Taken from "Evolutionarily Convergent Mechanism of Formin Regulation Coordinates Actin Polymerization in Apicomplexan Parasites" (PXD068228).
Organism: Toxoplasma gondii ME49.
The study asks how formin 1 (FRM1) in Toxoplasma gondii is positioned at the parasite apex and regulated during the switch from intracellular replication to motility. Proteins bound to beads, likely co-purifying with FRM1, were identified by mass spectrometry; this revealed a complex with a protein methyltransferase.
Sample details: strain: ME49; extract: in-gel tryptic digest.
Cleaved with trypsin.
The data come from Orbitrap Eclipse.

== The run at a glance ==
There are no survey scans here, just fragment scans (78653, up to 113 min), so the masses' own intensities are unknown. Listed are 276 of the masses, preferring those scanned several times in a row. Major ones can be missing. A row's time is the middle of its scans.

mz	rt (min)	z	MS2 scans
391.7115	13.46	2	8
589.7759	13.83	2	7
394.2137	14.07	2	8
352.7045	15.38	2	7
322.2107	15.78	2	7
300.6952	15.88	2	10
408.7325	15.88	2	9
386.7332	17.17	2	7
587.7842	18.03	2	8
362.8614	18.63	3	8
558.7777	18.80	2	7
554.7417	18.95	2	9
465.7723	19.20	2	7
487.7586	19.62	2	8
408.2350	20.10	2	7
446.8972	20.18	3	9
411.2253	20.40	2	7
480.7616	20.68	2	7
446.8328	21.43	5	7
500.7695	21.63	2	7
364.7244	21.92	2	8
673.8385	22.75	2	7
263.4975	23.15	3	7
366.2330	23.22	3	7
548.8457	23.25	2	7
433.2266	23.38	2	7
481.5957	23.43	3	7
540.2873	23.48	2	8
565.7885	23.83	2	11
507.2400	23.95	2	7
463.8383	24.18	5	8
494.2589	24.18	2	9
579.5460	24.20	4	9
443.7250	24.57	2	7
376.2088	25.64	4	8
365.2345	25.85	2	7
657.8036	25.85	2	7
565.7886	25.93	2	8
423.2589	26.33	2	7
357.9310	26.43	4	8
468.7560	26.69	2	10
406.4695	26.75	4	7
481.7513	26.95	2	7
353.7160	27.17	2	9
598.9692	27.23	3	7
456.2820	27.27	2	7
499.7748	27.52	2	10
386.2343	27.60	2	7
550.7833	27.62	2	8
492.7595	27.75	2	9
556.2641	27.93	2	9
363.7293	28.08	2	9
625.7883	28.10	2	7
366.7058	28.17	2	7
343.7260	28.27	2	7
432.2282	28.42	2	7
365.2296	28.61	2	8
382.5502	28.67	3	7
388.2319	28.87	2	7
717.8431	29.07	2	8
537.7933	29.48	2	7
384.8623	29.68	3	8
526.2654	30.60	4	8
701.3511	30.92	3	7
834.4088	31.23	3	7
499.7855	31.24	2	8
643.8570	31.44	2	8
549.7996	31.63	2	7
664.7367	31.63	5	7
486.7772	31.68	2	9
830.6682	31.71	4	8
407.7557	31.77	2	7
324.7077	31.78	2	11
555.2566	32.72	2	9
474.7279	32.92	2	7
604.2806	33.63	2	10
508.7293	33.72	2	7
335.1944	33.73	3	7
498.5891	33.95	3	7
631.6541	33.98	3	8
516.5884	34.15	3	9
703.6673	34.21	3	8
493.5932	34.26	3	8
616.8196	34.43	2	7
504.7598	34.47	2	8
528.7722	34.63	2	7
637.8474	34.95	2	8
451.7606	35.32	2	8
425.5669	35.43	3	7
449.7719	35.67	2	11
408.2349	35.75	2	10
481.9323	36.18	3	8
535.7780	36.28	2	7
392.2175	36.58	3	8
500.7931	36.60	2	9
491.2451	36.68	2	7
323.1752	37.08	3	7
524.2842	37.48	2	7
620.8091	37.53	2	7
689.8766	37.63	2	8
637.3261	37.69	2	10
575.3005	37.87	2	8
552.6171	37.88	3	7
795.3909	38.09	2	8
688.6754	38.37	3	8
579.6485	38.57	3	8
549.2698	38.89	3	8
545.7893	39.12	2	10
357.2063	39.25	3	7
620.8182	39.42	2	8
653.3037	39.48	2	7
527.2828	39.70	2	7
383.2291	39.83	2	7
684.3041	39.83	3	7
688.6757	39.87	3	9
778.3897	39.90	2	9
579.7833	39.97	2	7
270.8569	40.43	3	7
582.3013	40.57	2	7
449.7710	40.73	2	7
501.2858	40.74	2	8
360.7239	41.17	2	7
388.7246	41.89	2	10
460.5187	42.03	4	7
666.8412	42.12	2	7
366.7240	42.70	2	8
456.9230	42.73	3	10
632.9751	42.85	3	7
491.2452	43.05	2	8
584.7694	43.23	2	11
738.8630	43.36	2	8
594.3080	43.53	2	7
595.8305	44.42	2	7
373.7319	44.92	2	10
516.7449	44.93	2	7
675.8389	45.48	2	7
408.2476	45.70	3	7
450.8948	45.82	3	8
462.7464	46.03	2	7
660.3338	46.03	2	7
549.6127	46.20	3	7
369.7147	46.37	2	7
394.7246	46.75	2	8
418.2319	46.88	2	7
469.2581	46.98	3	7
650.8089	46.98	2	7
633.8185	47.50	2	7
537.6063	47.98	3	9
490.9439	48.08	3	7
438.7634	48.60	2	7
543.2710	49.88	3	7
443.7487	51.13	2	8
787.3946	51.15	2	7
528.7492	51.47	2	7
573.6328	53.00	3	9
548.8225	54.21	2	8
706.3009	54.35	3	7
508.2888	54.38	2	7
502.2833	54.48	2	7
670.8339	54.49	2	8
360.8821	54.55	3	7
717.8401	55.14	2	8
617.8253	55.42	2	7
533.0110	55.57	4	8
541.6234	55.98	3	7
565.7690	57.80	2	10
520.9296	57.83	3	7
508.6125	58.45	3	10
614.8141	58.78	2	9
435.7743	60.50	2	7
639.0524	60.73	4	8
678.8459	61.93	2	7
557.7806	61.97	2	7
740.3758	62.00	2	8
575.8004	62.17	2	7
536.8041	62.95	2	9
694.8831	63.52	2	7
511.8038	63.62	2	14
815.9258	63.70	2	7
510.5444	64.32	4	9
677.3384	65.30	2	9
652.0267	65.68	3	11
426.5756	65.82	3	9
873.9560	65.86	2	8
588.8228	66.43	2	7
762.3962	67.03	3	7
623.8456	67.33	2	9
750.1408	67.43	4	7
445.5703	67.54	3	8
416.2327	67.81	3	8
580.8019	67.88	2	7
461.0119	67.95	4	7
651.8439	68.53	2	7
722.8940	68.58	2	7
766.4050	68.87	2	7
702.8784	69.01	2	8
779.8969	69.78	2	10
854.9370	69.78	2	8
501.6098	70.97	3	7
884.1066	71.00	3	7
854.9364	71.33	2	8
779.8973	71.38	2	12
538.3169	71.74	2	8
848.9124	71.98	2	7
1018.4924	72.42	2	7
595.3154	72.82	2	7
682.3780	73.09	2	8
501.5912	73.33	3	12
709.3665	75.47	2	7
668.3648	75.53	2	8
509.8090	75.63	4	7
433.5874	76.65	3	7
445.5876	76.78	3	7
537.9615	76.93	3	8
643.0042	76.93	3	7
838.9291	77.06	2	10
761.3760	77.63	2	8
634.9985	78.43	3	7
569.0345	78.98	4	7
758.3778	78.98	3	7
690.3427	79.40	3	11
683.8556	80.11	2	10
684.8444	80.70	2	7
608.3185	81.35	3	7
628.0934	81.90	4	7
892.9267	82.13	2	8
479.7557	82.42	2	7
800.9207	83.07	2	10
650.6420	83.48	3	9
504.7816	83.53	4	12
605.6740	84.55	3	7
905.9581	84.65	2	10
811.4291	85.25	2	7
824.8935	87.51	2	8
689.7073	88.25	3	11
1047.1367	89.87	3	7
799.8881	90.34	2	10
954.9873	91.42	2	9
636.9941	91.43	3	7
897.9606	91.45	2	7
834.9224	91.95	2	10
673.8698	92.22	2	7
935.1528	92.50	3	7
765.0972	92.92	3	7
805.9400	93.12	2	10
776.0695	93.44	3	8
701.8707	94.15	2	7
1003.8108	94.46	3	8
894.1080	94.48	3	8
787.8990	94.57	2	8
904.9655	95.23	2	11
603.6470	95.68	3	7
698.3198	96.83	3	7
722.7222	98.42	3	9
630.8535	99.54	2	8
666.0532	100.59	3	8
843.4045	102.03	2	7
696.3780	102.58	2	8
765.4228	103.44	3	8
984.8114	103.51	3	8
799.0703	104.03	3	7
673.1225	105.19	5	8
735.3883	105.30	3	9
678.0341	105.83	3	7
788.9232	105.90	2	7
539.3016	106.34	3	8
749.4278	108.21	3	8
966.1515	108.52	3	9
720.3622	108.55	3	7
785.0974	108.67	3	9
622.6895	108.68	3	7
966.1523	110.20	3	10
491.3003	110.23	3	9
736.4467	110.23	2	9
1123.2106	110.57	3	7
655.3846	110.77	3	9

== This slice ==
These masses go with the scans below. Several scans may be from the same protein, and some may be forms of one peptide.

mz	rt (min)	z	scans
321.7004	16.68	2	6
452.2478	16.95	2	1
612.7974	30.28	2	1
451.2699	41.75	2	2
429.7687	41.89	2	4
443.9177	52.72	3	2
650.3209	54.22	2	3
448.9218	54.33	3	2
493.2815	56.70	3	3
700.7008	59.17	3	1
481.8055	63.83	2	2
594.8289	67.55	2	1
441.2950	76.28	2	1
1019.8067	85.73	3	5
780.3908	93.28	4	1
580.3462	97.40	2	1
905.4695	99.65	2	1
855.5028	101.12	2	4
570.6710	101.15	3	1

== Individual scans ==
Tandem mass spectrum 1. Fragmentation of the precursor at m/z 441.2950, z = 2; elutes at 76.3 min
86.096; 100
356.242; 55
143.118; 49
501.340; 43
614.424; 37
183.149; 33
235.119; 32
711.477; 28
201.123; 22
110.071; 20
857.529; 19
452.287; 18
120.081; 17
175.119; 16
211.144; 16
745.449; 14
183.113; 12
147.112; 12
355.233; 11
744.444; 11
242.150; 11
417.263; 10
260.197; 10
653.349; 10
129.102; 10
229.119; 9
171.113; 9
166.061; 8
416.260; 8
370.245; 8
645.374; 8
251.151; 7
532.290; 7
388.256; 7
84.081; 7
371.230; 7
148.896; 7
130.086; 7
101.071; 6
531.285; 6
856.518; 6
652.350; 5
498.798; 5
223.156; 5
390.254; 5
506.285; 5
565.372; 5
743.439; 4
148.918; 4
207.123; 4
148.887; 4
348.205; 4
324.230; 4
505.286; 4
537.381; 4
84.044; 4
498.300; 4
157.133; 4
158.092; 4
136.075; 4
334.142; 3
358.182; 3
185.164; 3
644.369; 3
Peptide call: GLPLLQLK
Confidence in the match: 0.99
Protein: Ribosome biogenesis protein BOP1 homolog (TGME49_301390, A0A125YLE8)
Interpreted peaks:
  147.112 y1
  260.197 y2
  388.256 y3
  501.340 y4
  614.424 y5
  711.477 y6
  356.242 y6²⁺
  171.113 b2
  129.102 y1-H2O
  130.086 y1-NH3
  370.245 y3-H2O
  371.230 y3-NH3
  143.118 a2
  183.149 internal LP-CO
  211.144 internal LP
  242.150 internal LQ
  324.230 internal LPL
  355.233 internal LLQ
  452.287 internal PLLQ
  565.372 internal PLLQL
  84.044 imm Q-NH3
  84.081 imm K-NH3
  86.096 imm L/I
  101.071 imm Q

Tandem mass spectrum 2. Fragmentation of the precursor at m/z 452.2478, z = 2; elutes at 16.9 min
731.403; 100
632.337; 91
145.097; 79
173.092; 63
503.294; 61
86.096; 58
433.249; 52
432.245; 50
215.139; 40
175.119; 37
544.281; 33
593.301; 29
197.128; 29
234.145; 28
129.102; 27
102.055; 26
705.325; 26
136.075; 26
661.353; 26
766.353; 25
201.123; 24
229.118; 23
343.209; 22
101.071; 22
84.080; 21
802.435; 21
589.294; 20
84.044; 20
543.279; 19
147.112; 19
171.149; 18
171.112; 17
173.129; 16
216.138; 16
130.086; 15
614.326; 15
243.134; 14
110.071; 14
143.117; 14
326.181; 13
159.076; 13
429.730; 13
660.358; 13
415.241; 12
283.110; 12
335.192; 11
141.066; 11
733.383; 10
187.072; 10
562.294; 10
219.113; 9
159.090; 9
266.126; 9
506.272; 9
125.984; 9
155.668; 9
Peptide call: TAVESQLR
Confidence in the match: 0.99
Protein: Uncharacterized protein (TGME49_274160, S8F5F5)
Interpreted peaks:
  175.119 y1
  503.294 y4
  632.337 y5
  731.403 y6
  802.435 y7
  173.092 b2
  614.326 y5-H2O
  145.097 a2
  84.044 imm E-H2O
  86.096 imm L/I
  101.071 imm Q
  102.055 imm E

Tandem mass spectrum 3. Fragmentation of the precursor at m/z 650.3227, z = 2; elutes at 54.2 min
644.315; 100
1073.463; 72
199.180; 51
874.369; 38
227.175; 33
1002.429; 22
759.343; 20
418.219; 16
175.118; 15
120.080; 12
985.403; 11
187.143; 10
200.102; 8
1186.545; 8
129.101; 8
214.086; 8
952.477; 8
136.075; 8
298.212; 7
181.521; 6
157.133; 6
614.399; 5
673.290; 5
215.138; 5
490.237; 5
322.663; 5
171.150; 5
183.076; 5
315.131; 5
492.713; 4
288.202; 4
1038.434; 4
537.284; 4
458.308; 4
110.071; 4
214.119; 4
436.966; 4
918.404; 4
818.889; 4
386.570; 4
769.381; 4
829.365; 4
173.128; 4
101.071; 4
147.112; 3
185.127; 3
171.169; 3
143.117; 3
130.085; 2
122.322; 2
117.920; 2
Peptide call: LLAQDDPEGWR
Confidence in the match: 0.99
Protein: Ribosome biogenesis protein BOP1 homolog (TGME49_301390, A0A125YLE8)
Interpreted peaks:
  175.118 y1
  418.219 y3
  644.315 y5
  322.663 y5²⁺
  759.343 y6
  874.369 y7
  1002.429 y8
  1073.463 y9
  1186.545 y10
  227.175 b2
  298.212 b3
  985.403 y8-NH3
  492.713 y8-H2O²⁺
  199.180 a2
  157.133 internal LA-CO
  185.127 internal LA
  200.102 internal AQ
  315.131 internal AQD
  101.071 imm Q

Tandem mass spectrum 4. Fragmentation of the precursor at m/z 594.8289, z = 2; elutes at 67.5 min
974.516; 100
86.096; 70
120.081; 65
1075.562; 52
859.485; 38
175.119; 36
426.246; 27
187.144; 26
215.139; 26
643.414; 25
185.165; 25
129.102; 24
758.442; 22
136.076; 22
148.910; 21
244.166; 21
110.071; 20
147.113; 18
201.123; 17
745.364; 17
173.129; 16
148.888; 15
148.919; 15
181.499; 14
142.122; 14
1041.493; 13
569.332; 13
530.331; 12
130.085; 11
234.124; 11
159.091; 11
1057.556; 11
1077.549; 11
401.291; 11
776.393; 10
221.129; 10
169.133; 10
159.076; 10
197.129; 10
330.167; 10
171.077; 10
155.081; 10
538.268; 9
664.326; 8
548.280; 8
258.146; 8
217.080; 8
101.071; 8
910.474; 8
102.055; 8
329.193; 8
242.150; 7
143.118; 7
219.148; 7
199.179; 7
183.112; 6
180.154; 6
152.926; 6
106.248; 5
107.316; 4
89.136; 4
Peptide call: LTDTDLEIIR
Confidence in the match: 0.99
Protein: Ribosome biogenesis protein BOP1 homolog (TGME49_301390, A0A125YLE8)
Interpreted peaks:
  175.119 y1
  401.291 y3
  530.331 y4
  643.414 y5
  758.442 y6
  859.485 y7
  974.516 y8
  1075.562 y9
  215.139 b2
  330.167 b3
  1057.556 y9-H2O
  197.129 b2-H2O
  187.144 a2
  217.080 internal TD
  86.096 imm L/I
  102.055 imm E

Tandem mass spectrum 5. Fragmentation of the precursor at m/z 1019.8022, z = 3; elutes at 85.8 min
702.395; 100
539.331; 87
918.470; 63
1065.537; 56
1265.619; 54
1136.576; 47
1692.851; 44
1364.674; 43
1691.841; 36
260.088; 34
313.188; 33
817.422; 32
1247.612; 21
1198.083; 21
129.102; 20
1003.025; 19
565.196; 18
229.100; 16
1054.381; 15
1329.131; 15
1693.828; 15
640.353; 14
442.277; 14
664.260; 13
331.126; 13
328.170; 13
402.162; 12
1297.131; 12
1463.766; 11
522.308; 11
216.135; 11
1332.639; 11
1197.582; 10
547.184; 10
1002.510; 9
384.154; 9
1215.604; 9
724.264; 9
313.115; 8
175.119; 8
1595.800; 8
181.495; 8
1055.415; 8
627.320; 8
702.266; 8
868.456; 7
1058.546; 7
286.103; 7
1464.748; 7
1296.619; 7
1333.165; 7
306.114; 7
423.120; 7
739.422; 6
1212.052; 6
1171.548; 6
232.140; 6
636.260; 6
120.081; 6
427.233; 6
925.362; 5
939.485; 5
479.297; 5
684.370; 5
Peptide call: SGDAAELSAC(cam)C(cam)VDYTGQWVAVGGADQTLR
Confidence in the match: 0.55
Protein: Ribosome biogenesis protein BOP1 homolog (TGME49_301390, A0A125YLE8), if the peptide is right
Interpreted peaks:
  175.119 y1
  817.422 y8
  260.088 b3
  331.126 b4
  402.162 b5
  313.115 b4-H2O
  384.154 b5-H2O

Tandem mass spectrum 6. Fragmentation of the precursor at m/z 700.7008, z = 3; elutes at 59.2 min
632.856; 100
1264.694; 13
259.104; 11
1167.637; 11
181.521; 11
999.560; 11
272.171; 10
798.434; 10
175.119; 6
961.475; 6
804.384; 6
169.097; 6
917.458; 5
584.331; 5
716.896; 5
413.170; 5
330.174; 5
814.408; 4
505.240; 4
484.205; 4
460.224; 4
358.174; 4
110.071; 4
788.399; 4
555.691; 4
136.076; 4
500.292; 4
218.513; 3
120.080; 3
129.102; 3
Peptide call: SGNVFYPAPPAPTGQAELKR
Confidence in the match: 0.90
Protein: Uncharacterized protein (TGME49_274160, S8F5F5)
Interpreted peaks:
  175.119 y1
  999.560 y9
  500.292 y9²⁺
  1167.637 y11
  584.331 y11²⁺
  1264.694 y12
  632.856 y12²⁺
  716.896 y14²⁺
  798.434 y15²⁺
  259.104 b3
  358.174 b4
  505.240 b5
  169.097 internal PA
  120.080 imm F
  136.076 imm Y

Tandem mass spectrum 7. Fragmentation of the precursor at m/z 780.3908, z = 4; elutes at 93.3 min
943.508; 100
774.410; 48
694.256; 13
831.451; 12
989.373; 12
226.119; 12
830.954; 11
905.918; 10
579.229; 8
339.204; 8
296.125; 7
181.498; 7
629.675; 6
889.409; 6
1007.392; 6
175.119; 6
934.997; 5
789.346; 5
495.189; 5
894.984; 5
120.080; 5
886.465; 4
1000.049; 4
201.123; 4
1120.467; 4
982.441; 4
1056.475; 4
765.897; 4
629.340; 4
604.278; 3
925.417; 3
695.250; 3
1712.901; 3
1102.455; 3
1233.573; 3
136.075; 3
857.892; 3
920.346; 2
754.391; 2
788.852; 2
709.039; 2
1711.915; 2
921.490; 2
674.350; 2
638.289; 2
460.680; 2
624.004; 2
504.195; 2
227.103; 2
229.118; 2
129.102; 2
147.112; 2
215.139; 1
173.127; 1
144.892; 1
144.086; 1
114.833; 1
Peptide call: M(ox)AM(ox)NVDPESLLPQLPSPNELRPFPTHR
Confidence in the match: 0.90
Protein: Ribosome biogenesis protein BOP1 homolog (TGME49_301390, A0A125YLE8)
Interpreted peaks:
  175.119 y1
  774.410 y13²⁺
  830.954 y14²⁺
  894.984 y15²⁺
  943.508 y16²⁺
  629.340 y16³⁺
  1000.049 y17²⁺
  579.229 b5
  694.256 b6
  920.346 b8
  1007.392 b9
  1120.467 b10
  765.897 y13-NH3²⁺
  886.465 y15-NH3²⁺
  934.997 y16-NH3²⁺
  989.373 b9-H2O
  1056.475 b10-CH4SO
  1102.455 b10-H2O
  201.123 internal SL
  226.119 internal PQ
  227.103 internal PE
  339.204 internal LPQ
  120.080 imm F
  629.675 y16³⁺ isotope
  831.451 y14²⁺ isotope

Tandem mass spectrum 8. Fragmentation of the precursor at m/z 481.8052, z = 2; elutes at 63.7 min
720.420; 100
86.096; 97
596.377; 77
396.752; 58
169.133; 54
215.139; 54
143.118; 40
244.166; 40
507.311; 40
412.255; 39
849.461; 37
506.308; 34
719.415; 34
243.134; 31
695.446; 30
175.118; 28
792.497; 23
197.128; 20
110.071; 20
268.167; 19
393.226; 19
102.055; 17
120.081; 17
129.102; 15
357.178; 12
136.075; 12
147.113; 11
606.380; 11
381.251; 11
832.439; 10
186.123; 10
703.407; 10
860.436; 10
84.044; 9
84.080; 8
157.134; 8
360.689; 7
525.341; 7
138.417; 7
Peptide call: GLPVALPAPK
Confidence in the match: 0.99
Protein: Ribosome biogenesis protein BOP1 homolog (TGME49_301390, A0A125YLE8)
Interpreted peaks:
  147.113 y1
  244.166 y2
  412.255 y4
  525.341 y5
  596.377 y6
  695.446 y7
  792.497 y8
  396.752 y8²⁺
  268.167 b3
  129.102 y1-H2O
  143.118 a2
  169.133 internal PV-CO
  197.128 internal PV
  381.251 internal LPVA
  84.080 imm K-NH3
  86.096 imm L/I
Further peaks fit a co-eluting peptide: LENVLAFR (2+), giving y1 175.118, b2 243.134, b3 357.178, y3 393.226, y4 506.308, y6 719.415

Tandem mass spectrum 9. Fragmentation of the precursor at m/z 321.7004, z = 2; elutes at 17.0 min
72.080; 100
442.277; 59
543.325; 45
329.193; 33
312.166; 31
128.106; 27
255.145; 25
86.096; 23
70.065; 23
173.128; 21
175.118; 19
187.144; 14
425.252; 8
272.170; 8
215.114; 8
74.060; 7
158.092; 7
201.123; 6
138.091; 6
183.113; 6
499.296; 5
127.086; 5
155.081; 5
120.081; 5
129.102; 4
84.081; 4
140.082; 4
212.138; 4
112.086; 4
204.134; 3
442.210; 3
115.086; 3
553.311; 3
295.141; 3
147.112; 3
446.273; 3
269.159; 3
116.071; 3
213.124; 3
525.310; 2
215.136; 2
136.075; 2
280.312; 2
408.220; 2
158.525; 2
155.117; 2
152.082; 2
Peptide call: no peptide assigned

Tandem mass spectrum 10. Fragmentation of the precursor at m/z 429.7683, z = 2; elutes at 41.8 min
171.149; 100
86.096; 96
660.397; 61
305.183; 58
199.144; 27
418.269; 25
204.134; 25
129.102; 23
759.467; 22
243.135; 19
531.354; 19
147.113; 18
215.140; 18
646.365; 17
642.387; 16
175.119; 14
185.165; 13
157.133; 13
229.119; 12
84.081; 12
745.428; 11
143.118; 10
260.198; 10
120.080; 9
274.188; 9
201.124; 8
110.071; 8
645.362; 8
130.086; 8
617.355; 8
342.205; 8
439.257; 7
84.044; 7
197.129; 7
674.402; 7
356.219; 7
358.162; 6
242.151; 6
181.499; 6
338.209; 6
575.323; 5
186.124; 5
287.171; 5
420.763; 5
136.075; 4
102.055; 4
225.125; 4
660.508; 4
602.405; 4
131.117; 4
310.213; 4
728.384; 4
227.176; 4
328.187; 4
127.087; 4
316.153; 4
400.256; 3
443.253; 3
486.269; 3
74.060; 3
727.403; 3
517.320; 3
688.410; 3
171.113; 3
Peptide call: VVELLTGK
Confidence in the match: 0.99
Protein: Ribosome biogenesis protein BOP1 homolog (TGME49_301390, A0A125YLE8)
Interpreted peaks:
  147.113 y1
  204.134 y2
  305.183 y3
  418.269 y4
  531.354 y5
  660.397 y6
  759.467 y7
  199.144 b2
  328.187 b3
  129.102 y1-H2O
  130.086 y1-NH3
  186.124 y2-H2O
  287.171 y3-H2O
  400.256 y4-H2O
  201.124 y4-NH3²⁺
  642.387 y6-H2O
  171.149 a2
  420.763 p-H2O²⁺
  197.129 internal LT-H2O
  215.140 internal LT
  225.125 internal EL-H2O
  227.176 internal LL
  229.119 internal VE
  243.135 internal EL
  338.209 internal ELL-H2O
  342.205 internal VEL
  356.219 internal ELL
  74.060 imm T
  84.044 imm E-H2O
  84.081 imm K-NH3
  86.096 imm L/I
  102.055 imm E

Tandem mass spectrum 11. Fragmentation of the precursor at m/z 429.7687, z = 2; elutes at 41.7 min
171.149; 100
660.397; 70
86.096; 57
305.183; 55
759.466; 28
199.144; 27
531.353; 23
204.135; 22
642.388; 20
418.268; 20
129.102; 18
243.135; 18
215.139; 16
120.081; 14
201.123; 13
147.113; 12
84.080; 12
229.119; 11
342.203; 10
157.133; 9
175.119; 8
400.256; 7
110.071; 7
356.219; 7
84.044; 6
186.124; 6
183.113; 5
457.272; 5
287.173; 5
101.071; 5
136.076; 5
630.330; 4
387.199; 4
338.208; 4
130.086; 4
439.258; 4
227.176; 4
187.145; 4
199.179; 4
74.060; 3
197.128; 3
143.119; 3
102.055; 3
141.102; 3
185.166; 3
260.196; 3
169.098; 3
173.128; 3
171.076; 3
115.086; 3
The same precursor as scan 10 and at about the same time. Recurring here: that scan's b2, y1, y2, y3, y4, y5, y6 and y7.
Peptide call: VVELLTGK
Confidence in the match: 0.99
Protein: Ribosome biogenesis protein BOP1 homolog (TGME49_301390, A0A125YLE8)
Interpreted peaks:
  147.113 y1
  204.135 y2
  305.183 y3
  418.268 y4
  531.353 y5
  660.397 y6
  759.466 y7
  199.144 b2
  129.102 y1-H2O
  130.086 y1-NH3
  186.124 y2-H2O
  287.173 y3-H2O
  400.256 y4-H2O
  201.123 y4-NH3²⁺
  642.388 y6-H2O
  171.149 a2
  187.145 internal LT-CO
  197.128 internal LT-H2O
  199.179 internal LL-CO
  215.139 internal LT
  227.176 internal LL
  229.119 internal VE
  243.135 internal EL
  338.208 internal ELL-H2O
  342.203 internal VEL
  356.219 internal ELL
  74.060 imm T
  84.044 imm E-H2O
  84.080 imm K-NH3
  86.096 imm L/I
  102.055 imm E

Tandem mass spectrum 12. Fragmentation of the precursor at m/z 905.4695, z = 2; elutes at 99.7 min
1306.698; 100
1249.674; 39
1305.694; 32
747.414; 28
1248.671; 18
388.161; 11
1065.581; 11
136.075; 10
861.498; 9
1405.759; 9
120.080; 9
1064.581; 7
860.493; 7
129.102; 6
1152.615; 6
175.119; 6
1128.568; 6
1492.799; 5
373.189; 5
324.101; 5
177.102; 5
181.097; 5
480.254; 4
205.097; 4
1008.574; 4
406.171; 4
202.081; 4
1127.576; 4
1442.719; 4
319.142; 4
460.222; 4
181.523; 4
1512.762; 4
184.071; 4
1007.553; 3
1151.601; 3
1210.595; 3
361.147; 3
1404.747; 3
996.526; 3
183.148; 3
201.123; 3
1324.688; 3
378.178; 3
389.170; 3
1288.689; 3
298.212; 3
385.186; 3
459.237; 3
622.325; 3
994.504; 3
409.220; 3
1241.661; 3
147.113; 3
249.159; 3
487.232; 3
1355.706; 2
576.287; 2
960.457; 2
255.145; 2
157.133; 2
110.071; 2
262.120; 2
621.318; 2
Peptide call: GFNSVGPSGFLPGLAFSR
Confidence in the match: 0.99
Protein: Uncharacterized protein (TGME49_274160, S8F5F5)
Interpreted peaks:
  175.119 y1
  409.220 y3
  480.254 y4
  747.414 y7
  860.493 y8
  1007.553 y9
  1064.581 y10
  1151.601 y11
  1248.671 y12
  1305.694 y13
  1404.747 y14
  205.097 b2
  319.142 b3
  406.171 b4
  1288.689 y13-NH3
  388.161 b4-H2O
  487.232 b5-H2O
  177.102 a2
  378.178 a4
  120.080 imm F

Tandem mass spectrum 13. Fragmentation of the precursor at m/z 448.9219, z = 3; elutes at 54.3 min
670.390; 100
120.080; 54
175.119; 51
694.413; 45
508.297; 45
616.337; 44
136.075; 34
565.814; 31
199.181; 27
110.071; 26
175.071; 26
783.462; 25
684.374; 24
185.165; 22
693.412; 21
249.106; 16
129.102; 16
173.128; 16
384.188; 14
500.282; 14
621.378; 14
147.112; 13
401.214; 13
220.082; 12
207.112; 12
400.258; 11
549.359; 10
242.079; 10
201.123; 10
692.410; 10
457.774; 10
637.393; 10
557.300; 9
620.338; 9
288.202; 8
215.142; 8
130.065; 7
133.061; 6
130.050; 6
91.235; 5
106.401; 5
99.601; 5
Peptide call: LTDTDLEIIRR
Confidence in the match: 0.99
Protein: Ribosome biogenesis protein BOP1 homolog (TGME49_301390, A0A125YLE8)
Interpreted peaks:
  175.119 y1
  400.258 y6²⁺
  457.774 y7²⁺
  508.297 y8²⁺
  565.814 y9²⁺
  616.337 y10²⁺
  215.142 b2
  557.300 y9-NH3²⁺

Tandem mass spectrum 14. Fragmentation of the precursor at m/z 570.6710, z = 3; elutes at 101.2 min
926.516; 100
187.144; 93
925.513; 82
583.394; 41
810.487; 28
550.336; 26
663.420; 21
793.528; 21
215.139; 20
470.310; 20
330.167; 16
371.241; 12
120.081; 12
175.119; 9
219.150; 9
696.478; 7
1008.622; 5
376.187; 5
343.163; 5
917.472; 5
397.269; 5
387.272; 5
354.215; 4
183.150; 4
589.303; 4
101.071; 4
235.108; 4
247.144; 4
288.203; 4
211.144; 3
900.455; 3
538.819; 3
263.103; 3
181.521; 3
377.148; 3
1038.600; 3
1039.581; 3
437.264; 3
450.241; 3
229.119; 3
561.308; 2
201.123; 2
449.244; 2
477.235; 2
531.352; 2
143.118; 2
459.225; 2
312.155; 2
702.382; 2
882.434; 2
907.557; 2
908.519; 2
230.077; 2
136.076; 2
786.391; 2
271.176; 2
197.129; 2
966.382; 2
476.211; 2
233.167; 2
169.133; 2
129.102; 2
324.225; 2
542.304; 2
Peptide call: VFNDLITNPLIVPVR
Confidence in the match: 0.99
Protein: Ribosome biogenesis protein BOP1 homolog (TGME49_301390, A0A125YLE8)
Interpreted peaks:
  175.119 y1
  371.241 y3
  470.310 y4
  583.394 y5
  696.478 y6
  793.528 y7
  397.269 y7²⁺
  1008.622 y9
  247.144 b2
  476.211 b4
  589.303 b5
  702.382 b6
  917.472 b8
  354.215 y3-NH3
  900.455 b8-NH3
  219.150 a2
  561.308 a5
  343.163 internal NDL
  377.148 internal FND
  120.081 imm F

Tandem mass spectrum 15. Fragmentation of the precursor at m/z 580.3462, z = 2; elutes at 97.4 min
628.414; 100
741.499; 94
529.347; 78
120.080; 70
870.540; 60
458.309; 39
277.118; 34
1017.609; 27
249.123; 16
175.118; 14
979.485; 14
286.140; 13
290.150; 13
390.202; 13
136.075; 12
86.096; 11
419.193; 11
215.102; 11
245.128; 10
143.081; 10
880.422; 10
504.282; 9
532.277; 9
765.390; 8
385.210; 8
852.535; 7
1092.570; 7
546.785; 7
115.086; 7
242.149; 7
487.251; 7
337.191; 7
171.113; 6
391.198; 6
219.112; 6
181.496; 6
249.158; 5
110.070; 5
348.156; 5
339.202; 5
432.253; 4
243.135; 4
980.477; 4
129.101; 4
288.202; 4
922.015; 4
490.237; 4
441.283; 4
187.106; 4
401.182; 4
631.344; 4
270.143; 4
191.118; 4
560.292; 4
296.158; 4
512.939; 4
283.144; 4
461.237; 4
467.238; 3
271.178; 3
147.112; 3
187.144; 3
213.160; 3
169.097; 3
Peptide call: AAFELVAGLLR
Confidence in the match: 0.99
Protein: Uncharacterized protein (TGME49_274160, S8F5F5)
Interpreted peaks:
  175.118 y1
  288.202 y2
  458.309 y4
  529.347 y5
  628.414 y6
  741.499 y7
  870.540 y8
  1017.609 y9
  143.081 b2
  290.150 b3
  419.193 b4
  532.277 b5
  631.344 b6
  271.178 y2-NH3
  441.283 y4-NH3
  852.535 y8-H2O
  401.182 b4-H2O
  115.086 a2
  391.198 a4
  504.282 a5
  171.113 internal VA
  191.118 internal AF-CO
  213.160 internal LV
  219.112 internal AF
  242.149 internal AGL
  243.135 internal EL
  249.123 internal FE-CO
  277.118 internal FE
  348.156 internal AFE
  390.202 internal FEL
  461.237 internal AFEL
  86.096 imm L/I
  120.080 imm F

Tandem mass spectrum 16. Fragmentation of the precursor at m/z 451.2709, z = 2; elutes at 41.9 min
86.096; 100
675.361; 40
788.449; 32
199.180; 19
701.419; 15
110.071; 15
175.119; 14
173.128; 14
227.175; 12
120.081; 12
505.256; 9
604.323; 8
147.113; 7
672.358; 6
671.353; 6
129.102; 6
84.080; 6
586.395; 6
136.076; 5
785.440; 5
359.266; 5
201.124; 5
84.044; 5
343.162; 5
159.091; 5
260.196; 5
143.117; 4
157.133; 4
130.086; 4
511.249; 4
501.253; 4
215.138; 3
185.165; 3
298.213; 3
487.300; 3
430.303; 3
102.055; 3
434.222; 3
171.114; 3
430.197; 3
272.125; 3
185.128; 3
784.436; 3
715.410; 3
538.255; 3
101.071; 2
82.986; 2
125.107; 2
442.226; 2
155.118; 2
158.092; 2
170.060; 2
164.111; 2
Peptide call: LLAVAMQR
Confidence in the match: 0.90
Protein: Uncharacterized protein (TGME49_274160, S8F5F5)
Interpreted peaks:
  175.119 y1
  434.222 y3
  505.256 y4
  604.323 y5
  675.361 y6
  788.449 y7
  227.175 b2
  298.213 b3
  158.092 y1-NH3
  199.180 a2
  143.117 internal AV-CO
  157.133 internal LA-CO
  171.114 internal AV
  185.128 internal LA
  84.044 imm Q-NH3
  86.096 imm L/I
  101.071 imm Q

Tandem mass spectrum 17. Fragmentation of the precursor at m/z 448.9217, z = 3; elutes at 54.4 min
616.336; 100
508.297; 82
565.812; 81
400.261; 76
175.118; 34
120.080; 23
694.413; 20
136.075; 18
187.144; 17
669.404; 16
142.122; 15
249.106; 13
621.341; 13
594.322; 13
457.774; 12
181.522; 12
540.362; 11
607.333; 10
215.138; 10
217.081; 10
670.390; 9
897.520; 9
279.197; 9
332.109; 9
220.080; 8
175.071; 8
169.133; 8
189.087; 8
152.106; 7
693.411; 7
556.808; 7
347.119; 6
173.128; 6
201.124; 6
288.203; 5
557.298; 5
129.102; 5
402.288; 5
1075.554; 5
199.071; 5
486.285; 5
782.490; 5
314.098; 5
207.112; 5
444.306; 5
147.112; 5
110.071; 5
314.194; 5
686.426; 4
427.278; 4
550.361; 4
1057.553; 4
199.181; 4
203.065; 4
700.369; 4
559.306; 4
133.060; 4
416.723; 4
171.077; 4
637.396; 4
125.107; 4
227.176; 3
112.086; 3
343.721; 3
The same precursor as scan 13 and at about the same time. The peaks in common include that scan's b2, y1, y6²⁺, y7²⁺, y8²⁺, y9²⁺ and y10²⁺.
Peptide call: LTDTDLEIIRR
Confidence in the match: 0.99
Protein: Ribosome biogenesis protein BOP1 homolog (TGME49_301390, A0A125YLE8)
Interpreted peaks:
  175.118 y1
  444.306 y3
  279.197 y4²⁺
  686.426 y5
  343.721 y5²⁺
  400.261 y6²⁺
  457.774 y7²⁺
  508.297 y8²⁺
  565.812 y9²⁺
  616.336 y10²⁺
  215.138 b2
  314.194 y2-NH3
  427.278 y3-NH3
  540.362 y4-NH3
  669.404 y5-NH3
  782.490 y6-NH3
  897.520 y7-NH3
  556.808 y9-H2O²⁺
  557.298 y9-NH3²⁺
  607.333 y10-H2O²⁺
  187.144 a2
  189.087 internal TD-CO
  199.071 internal TD-H2O
  199.181 internal II-CO
  217.081 internal TD
  227.176 internal II
  314.098 internal DTD-H2O
  332.109 internal DTD
  112.086 imm R-NH3

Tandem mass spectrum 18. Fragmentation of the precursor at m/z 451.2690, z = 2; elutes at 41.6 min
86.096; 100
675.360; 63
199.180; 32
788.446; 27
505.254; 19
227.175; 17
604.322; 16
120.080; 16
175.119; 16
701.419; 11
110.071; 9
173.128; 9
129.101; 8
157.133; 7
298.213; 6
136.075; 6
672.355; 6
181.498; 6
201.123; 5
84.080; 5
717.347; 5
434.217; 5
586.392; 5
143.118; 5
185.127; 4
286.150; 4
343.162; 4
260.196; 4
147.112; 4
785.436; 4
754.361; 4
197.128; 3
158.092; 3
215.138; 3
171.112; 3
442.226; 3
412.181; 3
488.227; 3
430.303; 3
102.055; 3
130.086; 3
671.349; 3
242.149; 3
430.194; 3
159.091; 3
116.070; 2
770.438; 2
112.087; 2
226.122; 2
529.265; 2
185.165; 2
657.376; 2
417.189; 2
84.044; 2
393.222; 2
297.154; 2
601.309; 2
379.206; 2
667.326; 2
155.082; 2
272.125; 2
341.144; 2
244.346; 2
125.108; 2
Same precursor as scan 16 and at about the same time. Recurring here: scan 16's b2, b3, y1, y3, y4, y5, y6 and y7.
Peptide call: LLAVAMQR
Confidence in the match: 0.99
Protein: Uncharacterized protein (TGME49_274160, S8F5F5)
Interpreted peaks:
  175.119 y1
  434.217 y3
  505.254 y4
  604.322 y5
  675.360 y6
  788.446 y7
  227.175 b2
  298.213 b3
  158.092 y1-NH3
  286.150 y2-NH3
  417.189 y3-NH3
  488.227 y4-NH3
  199.180 a2
  143.118 internal AV-CO
  157.133 internal LA-CO
  171.112 internal AV
  185.127 internal LA
  242.149 internal AVA
  84.044 imm Q-NH3
  86.096 imm L/I
  112.087 imm R-NH3

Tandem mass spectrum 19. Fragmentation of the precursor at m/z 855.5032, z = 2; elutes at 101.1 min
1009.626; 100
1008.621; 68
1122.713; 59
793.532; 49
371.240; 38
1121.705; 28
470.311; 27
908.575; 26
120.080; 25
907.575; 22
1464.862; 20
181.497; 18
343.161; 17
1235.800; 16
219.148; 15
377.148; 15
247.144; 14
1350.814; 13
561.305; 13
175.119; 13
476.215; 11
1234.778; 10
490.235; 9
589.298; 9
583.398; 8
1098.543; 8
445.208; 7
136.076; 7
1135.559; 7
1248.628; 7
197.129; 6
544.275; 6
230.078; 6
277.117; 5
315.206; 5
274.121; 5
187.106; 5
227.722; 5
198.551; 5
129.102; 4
Same neutral mass as scan 14, in a different charge state and at about the same time. Shared peaks include scan 14's b4, b5, y1, y3, y4, y5, y7 and y9.
Peptide call: VFNDLITNPLIVPVR
Confidence in the match: 0.99
Protein: Ribosome biogenesis protein BOP1 homolog (TGME49_301390, A0A125YLE8)
Interpreted peaks:
  175.119 y1
  371.240 y3
  470.311 y4
  583.398 y5
  793.532 y7
  907.575 y8
  1008.621 y9
  1121.705 y10
  247.144 b2
  476.215 b4
  589.298 b5
  219.148 a2
  561.305 a5
  197.129 internal VP
  230.078 internal ND
  343.161 internal NDL
  377.148 internal FND
  120.080 imm F

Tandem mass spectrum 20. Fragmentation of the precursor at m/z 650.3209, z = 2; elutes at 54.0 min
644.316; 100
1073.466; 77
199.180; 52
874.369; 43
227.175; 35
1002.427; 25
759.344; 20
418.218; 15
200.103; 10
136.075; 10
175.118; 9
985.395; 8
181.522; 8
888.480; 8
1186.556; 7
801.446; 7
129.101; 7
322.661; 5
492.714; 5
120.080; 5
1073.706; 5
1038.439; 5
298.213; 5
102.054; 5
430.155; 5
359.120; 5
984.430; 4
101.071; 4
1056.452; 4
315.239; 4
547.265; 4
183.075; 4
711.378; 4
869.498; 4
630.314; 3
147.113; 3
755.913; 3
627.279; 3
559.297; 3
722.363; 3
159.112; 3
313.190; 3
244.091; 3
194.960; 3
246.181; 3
The same precursor as scan 3 and at about the same time. Recurring here: scan 3's y3, y5, y5²⁺, y6, y7, y8, y9 and y10.
Peptide call: LLAQDDPEGWR
Confidence in the match: 0.99
Protein: Ribosome biogenesis protein BOP1 homolog (TGME49_301390, A0A125YLE8)
Interpreted peaks:
  175.118 y1
  418.218 y3
  547.265 y4
  644.316 y5
  322.661 y5²⁺
  759.344 y6
  874.369 y7
  1002.427 y8
  1073.466 y9
  1186.556 y10
  227.175 b2
  298.213 b3
  985.395 y8-NH3
  492.714 y8-H2O²⁺
  199.180 a2
  200.103 internal AQ
  244.091 internal QD
  313.190 internal LAQ
  359.120 internal QDD
  430.155 internal AQDD
  101.071 imm Q
  102.054 imm E

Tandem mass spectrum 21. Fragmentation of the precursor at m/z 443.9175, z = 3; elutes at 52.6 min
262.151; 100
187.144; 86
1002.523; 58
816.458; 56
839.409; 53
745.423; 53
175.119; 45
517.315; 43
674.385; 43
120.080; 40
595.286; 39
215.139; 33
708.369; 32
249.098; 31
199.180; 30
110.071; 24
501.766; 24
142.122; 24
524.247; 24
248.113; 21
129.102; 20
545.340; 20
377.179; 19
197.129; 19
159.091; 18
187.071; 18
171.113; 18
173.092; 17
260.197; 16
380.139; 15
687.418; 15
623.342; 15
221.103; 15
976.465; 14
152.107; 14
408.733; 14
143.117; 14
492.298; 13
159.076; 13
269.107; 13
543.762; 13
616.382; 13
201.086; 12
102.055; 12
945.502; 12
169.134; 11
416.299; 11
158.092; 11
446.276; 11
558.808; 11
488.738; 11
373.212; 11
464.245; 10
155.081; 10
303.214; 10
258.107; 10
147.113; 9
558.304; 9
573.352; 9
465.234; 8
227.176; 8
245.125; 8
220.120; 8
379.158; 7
Peptide call: LTLGEAAEEIKR
Confidence in the match: 0.99
Protein: Uncharacterized protein (TGME49_274160, S8F5F5)
Interpreted peaks:
  175.119 y1
  303.214 y2
  416.299 y3
  545.340 y4
  674.385 y5
  745.423 y6
  373.212 y6²⁺
  816.458 y7
  408.733 y7²⁺
  945.502 y8
  1002.523 y9
  501.766 y9²⁺
  558.304 y10²⁺
  215.139 b2
  158.092 y1-NH3
  464.245 y8-H2O²⁺
  197.129 b2-H2O
  187.144 a2
  258.107 internal GEA
  102.055 imm E
  558.808 y10²⁺ isotope
Further peaks fit a co-eluting peptide: LIQHMIAFDSR (3+), giving b2 227.176, y2 262.151, y3 377.179, y4 524.247, y5 595.286, y6 708.369, y7 839.409, y8 976.465

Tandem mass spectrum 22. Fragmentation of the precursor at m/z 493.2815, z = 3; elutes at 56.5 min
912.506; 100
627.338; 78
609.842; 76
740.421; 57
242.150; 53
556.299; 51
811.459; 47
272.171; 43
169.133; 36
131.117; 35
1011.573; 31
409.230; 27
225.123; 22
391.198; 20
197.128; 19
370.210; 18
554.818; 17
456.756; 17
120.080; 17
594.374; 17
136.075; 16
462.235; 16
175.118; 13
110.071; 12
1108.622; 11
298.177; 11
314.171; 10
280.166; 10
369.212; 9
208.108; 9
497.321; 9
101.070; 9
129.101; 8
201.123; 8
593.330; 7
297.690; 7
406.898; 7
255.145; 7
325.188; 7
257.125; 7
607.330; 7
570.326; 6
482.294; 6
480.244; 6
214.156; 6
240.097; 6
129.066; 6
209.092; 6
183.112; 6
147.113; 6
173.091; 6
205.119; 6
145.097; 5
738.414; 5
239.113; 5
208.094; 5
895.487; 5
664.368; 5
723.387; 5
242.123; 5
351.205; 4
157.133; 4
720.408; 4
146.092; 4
Peptide call: LQQPVTALAFHPR
Confidence in the match: 0.99
Protein: Ribosome biogenesis protein BOP1 homolog (TGME49_301390, A0A125YLE8)
Interpreted peaks:
  175.118 y1
  272.171 y2
  409.230 y3
  205.119 y3²⁺
  556.299 y4
  627.338 y5
  314.171 y5²⁺
  740.421 y6
  811.459 y7
  912.506 y8
  456.756 y8²⁺
  1011.573 y9
  1108.622 y10
  554.818 y10²⁺
  242.150 b2
  370.210 b3
  738.414 b7
  255.145 y2-NH3
  723.387 y6-NH3
  895.487 y8-NH3
  609.842 y11-H2O²⁺
  225.123 b2-NH3
  720.408 b7-H2O
  214.156 a2
  145.097 internal TA-CO
  169.133 internal PV-CO
  173.091 internal TA
  183.112 internal VT-H2O
  197.128 internal PV
  201.123 internal VT
  257.125 internal QQ
  280.166 internal PVT-H2O
  298.177 internal PVT
  325.188 internal QPV
  369.212 internal PVTA
  482.294 internal PVTAL
  101.070 imm Q
  110.071 imm H
  120.080 imm F

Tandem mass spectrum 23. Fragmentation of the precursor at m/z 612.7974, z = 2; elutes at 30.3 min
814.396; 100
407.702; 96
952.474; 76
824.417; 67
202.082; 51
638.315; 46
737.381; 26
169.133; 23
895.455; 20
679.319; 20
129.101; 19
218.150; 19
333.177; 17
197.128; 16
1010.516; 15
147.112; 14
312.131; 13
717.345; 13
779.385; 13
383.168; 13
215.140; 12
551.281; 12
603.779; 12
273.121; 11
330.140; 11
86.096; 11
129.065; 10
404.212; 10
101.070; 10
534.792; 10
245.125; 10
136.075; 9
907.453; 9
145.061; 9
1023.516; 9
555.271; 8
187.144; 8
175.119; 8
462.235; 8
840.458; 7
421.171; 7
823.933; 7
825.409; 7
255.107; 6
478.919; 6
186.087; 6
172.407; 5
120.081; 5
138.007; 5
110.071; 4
Peptide call: SGGAGASVSFADAK
Confidence in the match: 0.99
Protein: Ribosome biogenesis protein BOP1 homolog (TGME49_301390, A0A125YLE8)
Interpreted peaks:
  147.112 y1
  218.150 y2
  333.177 y3
  404.212 y4
  551.281 y5
  638.315 y6
  737.381 y7
  824.417 y8
  895.455 y9
  952.474 y10
  1023.516 y11
  145.061 b2
  202.082 b3
  273.121 b4
  330.140 b5
  129.101 y1-H2O
  255.107 b4-H2O
  312.131 b5-H2O
  383.168 b6-H2O
  245.125 a4
  101.070 internal GA-CO
  129.065 internal GA
  186.087 internal GGA
  421.171 internal SFAD
  120.081 imm F

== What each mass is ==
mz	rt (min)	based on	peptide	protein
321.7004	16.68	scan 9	unknown	-
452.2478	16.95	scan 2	TAVESQLR	Uncharacterized protein (S8F5F5)
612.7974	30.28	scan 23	SGGAGASVSFADAK	Ribosome biogenesis protein BOP1 homolog (A0A125YLE8)
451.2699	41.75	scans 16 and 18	LLAVAMQR	Uncharacterized protein (S8F5F5)
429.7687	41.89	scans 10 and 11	VVELLTGK	Ribosome biogenesis protein BOP1 homolog (A0A125YLE8)
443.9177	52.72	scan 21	LTLGEAAEEIKR	Uncharacterized protein (S8F5F5)
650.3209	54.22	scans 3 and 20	LLAQDDPEGWR	Ribosome biogenesis protein BOP1 homolog (A0A125YLE8)
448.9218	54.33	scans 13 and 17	LTDTDLEIIRR	Ribosome biogenesis protein BOP1 homolog (A0A125YLE8)
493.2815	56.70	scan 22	LQQPVTALAFHPR	Ribosome biogenesis protein BOP1 homolog (A0A125YLE8)
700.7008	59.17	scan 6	SGNVFYPAPPAPTGQAELKR	Uncharacterized protein (S8F5F5)
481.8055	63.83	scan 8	GLPVALPAPK	Ribosome biogenesis protein BOP1 homolog (A0A125YLE8)
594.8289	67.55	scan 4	LTDTDLEIIR	Ribosome biogenesis protein BOP1 homolog (A0A125YLE8)
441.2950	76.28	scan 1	GLPLLQLK	Ribosome biogenesis protein BOP1 homolog (A0A125YLE8)
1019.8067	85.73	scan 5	SGDAAELSAC(cam)C(cam)VDYTGQWVAVGGADQTLR (uncertain)	Ribosome biogenesis protein BOP1 homolog (A0A125YLE8), if the peptide is right
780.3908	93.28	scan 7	M(ox)AM(ox)NVDPESLLPQLPSPNELRPFPTHR	Ribosome biogenesis protein BOP1 homolog (A0A125YLE8)
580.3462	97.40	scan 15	AAFELVAGLLR	Uncharacterized protein (S8F5F5)
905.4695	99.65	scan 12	GFNSVGPSGFLPGLAFSR	Uncharacterized protein (S8F5F5)
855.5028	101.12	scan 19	VFNDLITNPLIVPVR	Ribosome biogenesis protein BOP1 homolog (A0A125YLE8)
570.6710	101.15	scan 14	VFNDLITNPLIVPVR	Ribosome biogenesis protein BOP1 homolog (A0A125YLE8)

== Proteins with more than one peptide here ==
- Scans 1, 3, 4, 7, 8, 10, 11, 13, 14, 17, 19, 20, 22 and 23: 10 peptides of Ribosome biogenesis protein BOP1 homolog (TGME49_301390, A0A125YLE8). These scans cover residues 184-197, 294-304, 317-327, 425-434, 509-535, 608-615, 622-634, 786-793 and 999-1013 of its 1052 residues. Scan 5 may belong here too.
- Scans 2, 6, 12, 15, 16, 18 and 21: 6 peptides of Uncharacterized protein (TGME49_274160, S8F5F5). These scans cover residues 25-36, 176-183, 257-267, 273-280, 414-433 and 462-479 of its 525 residues.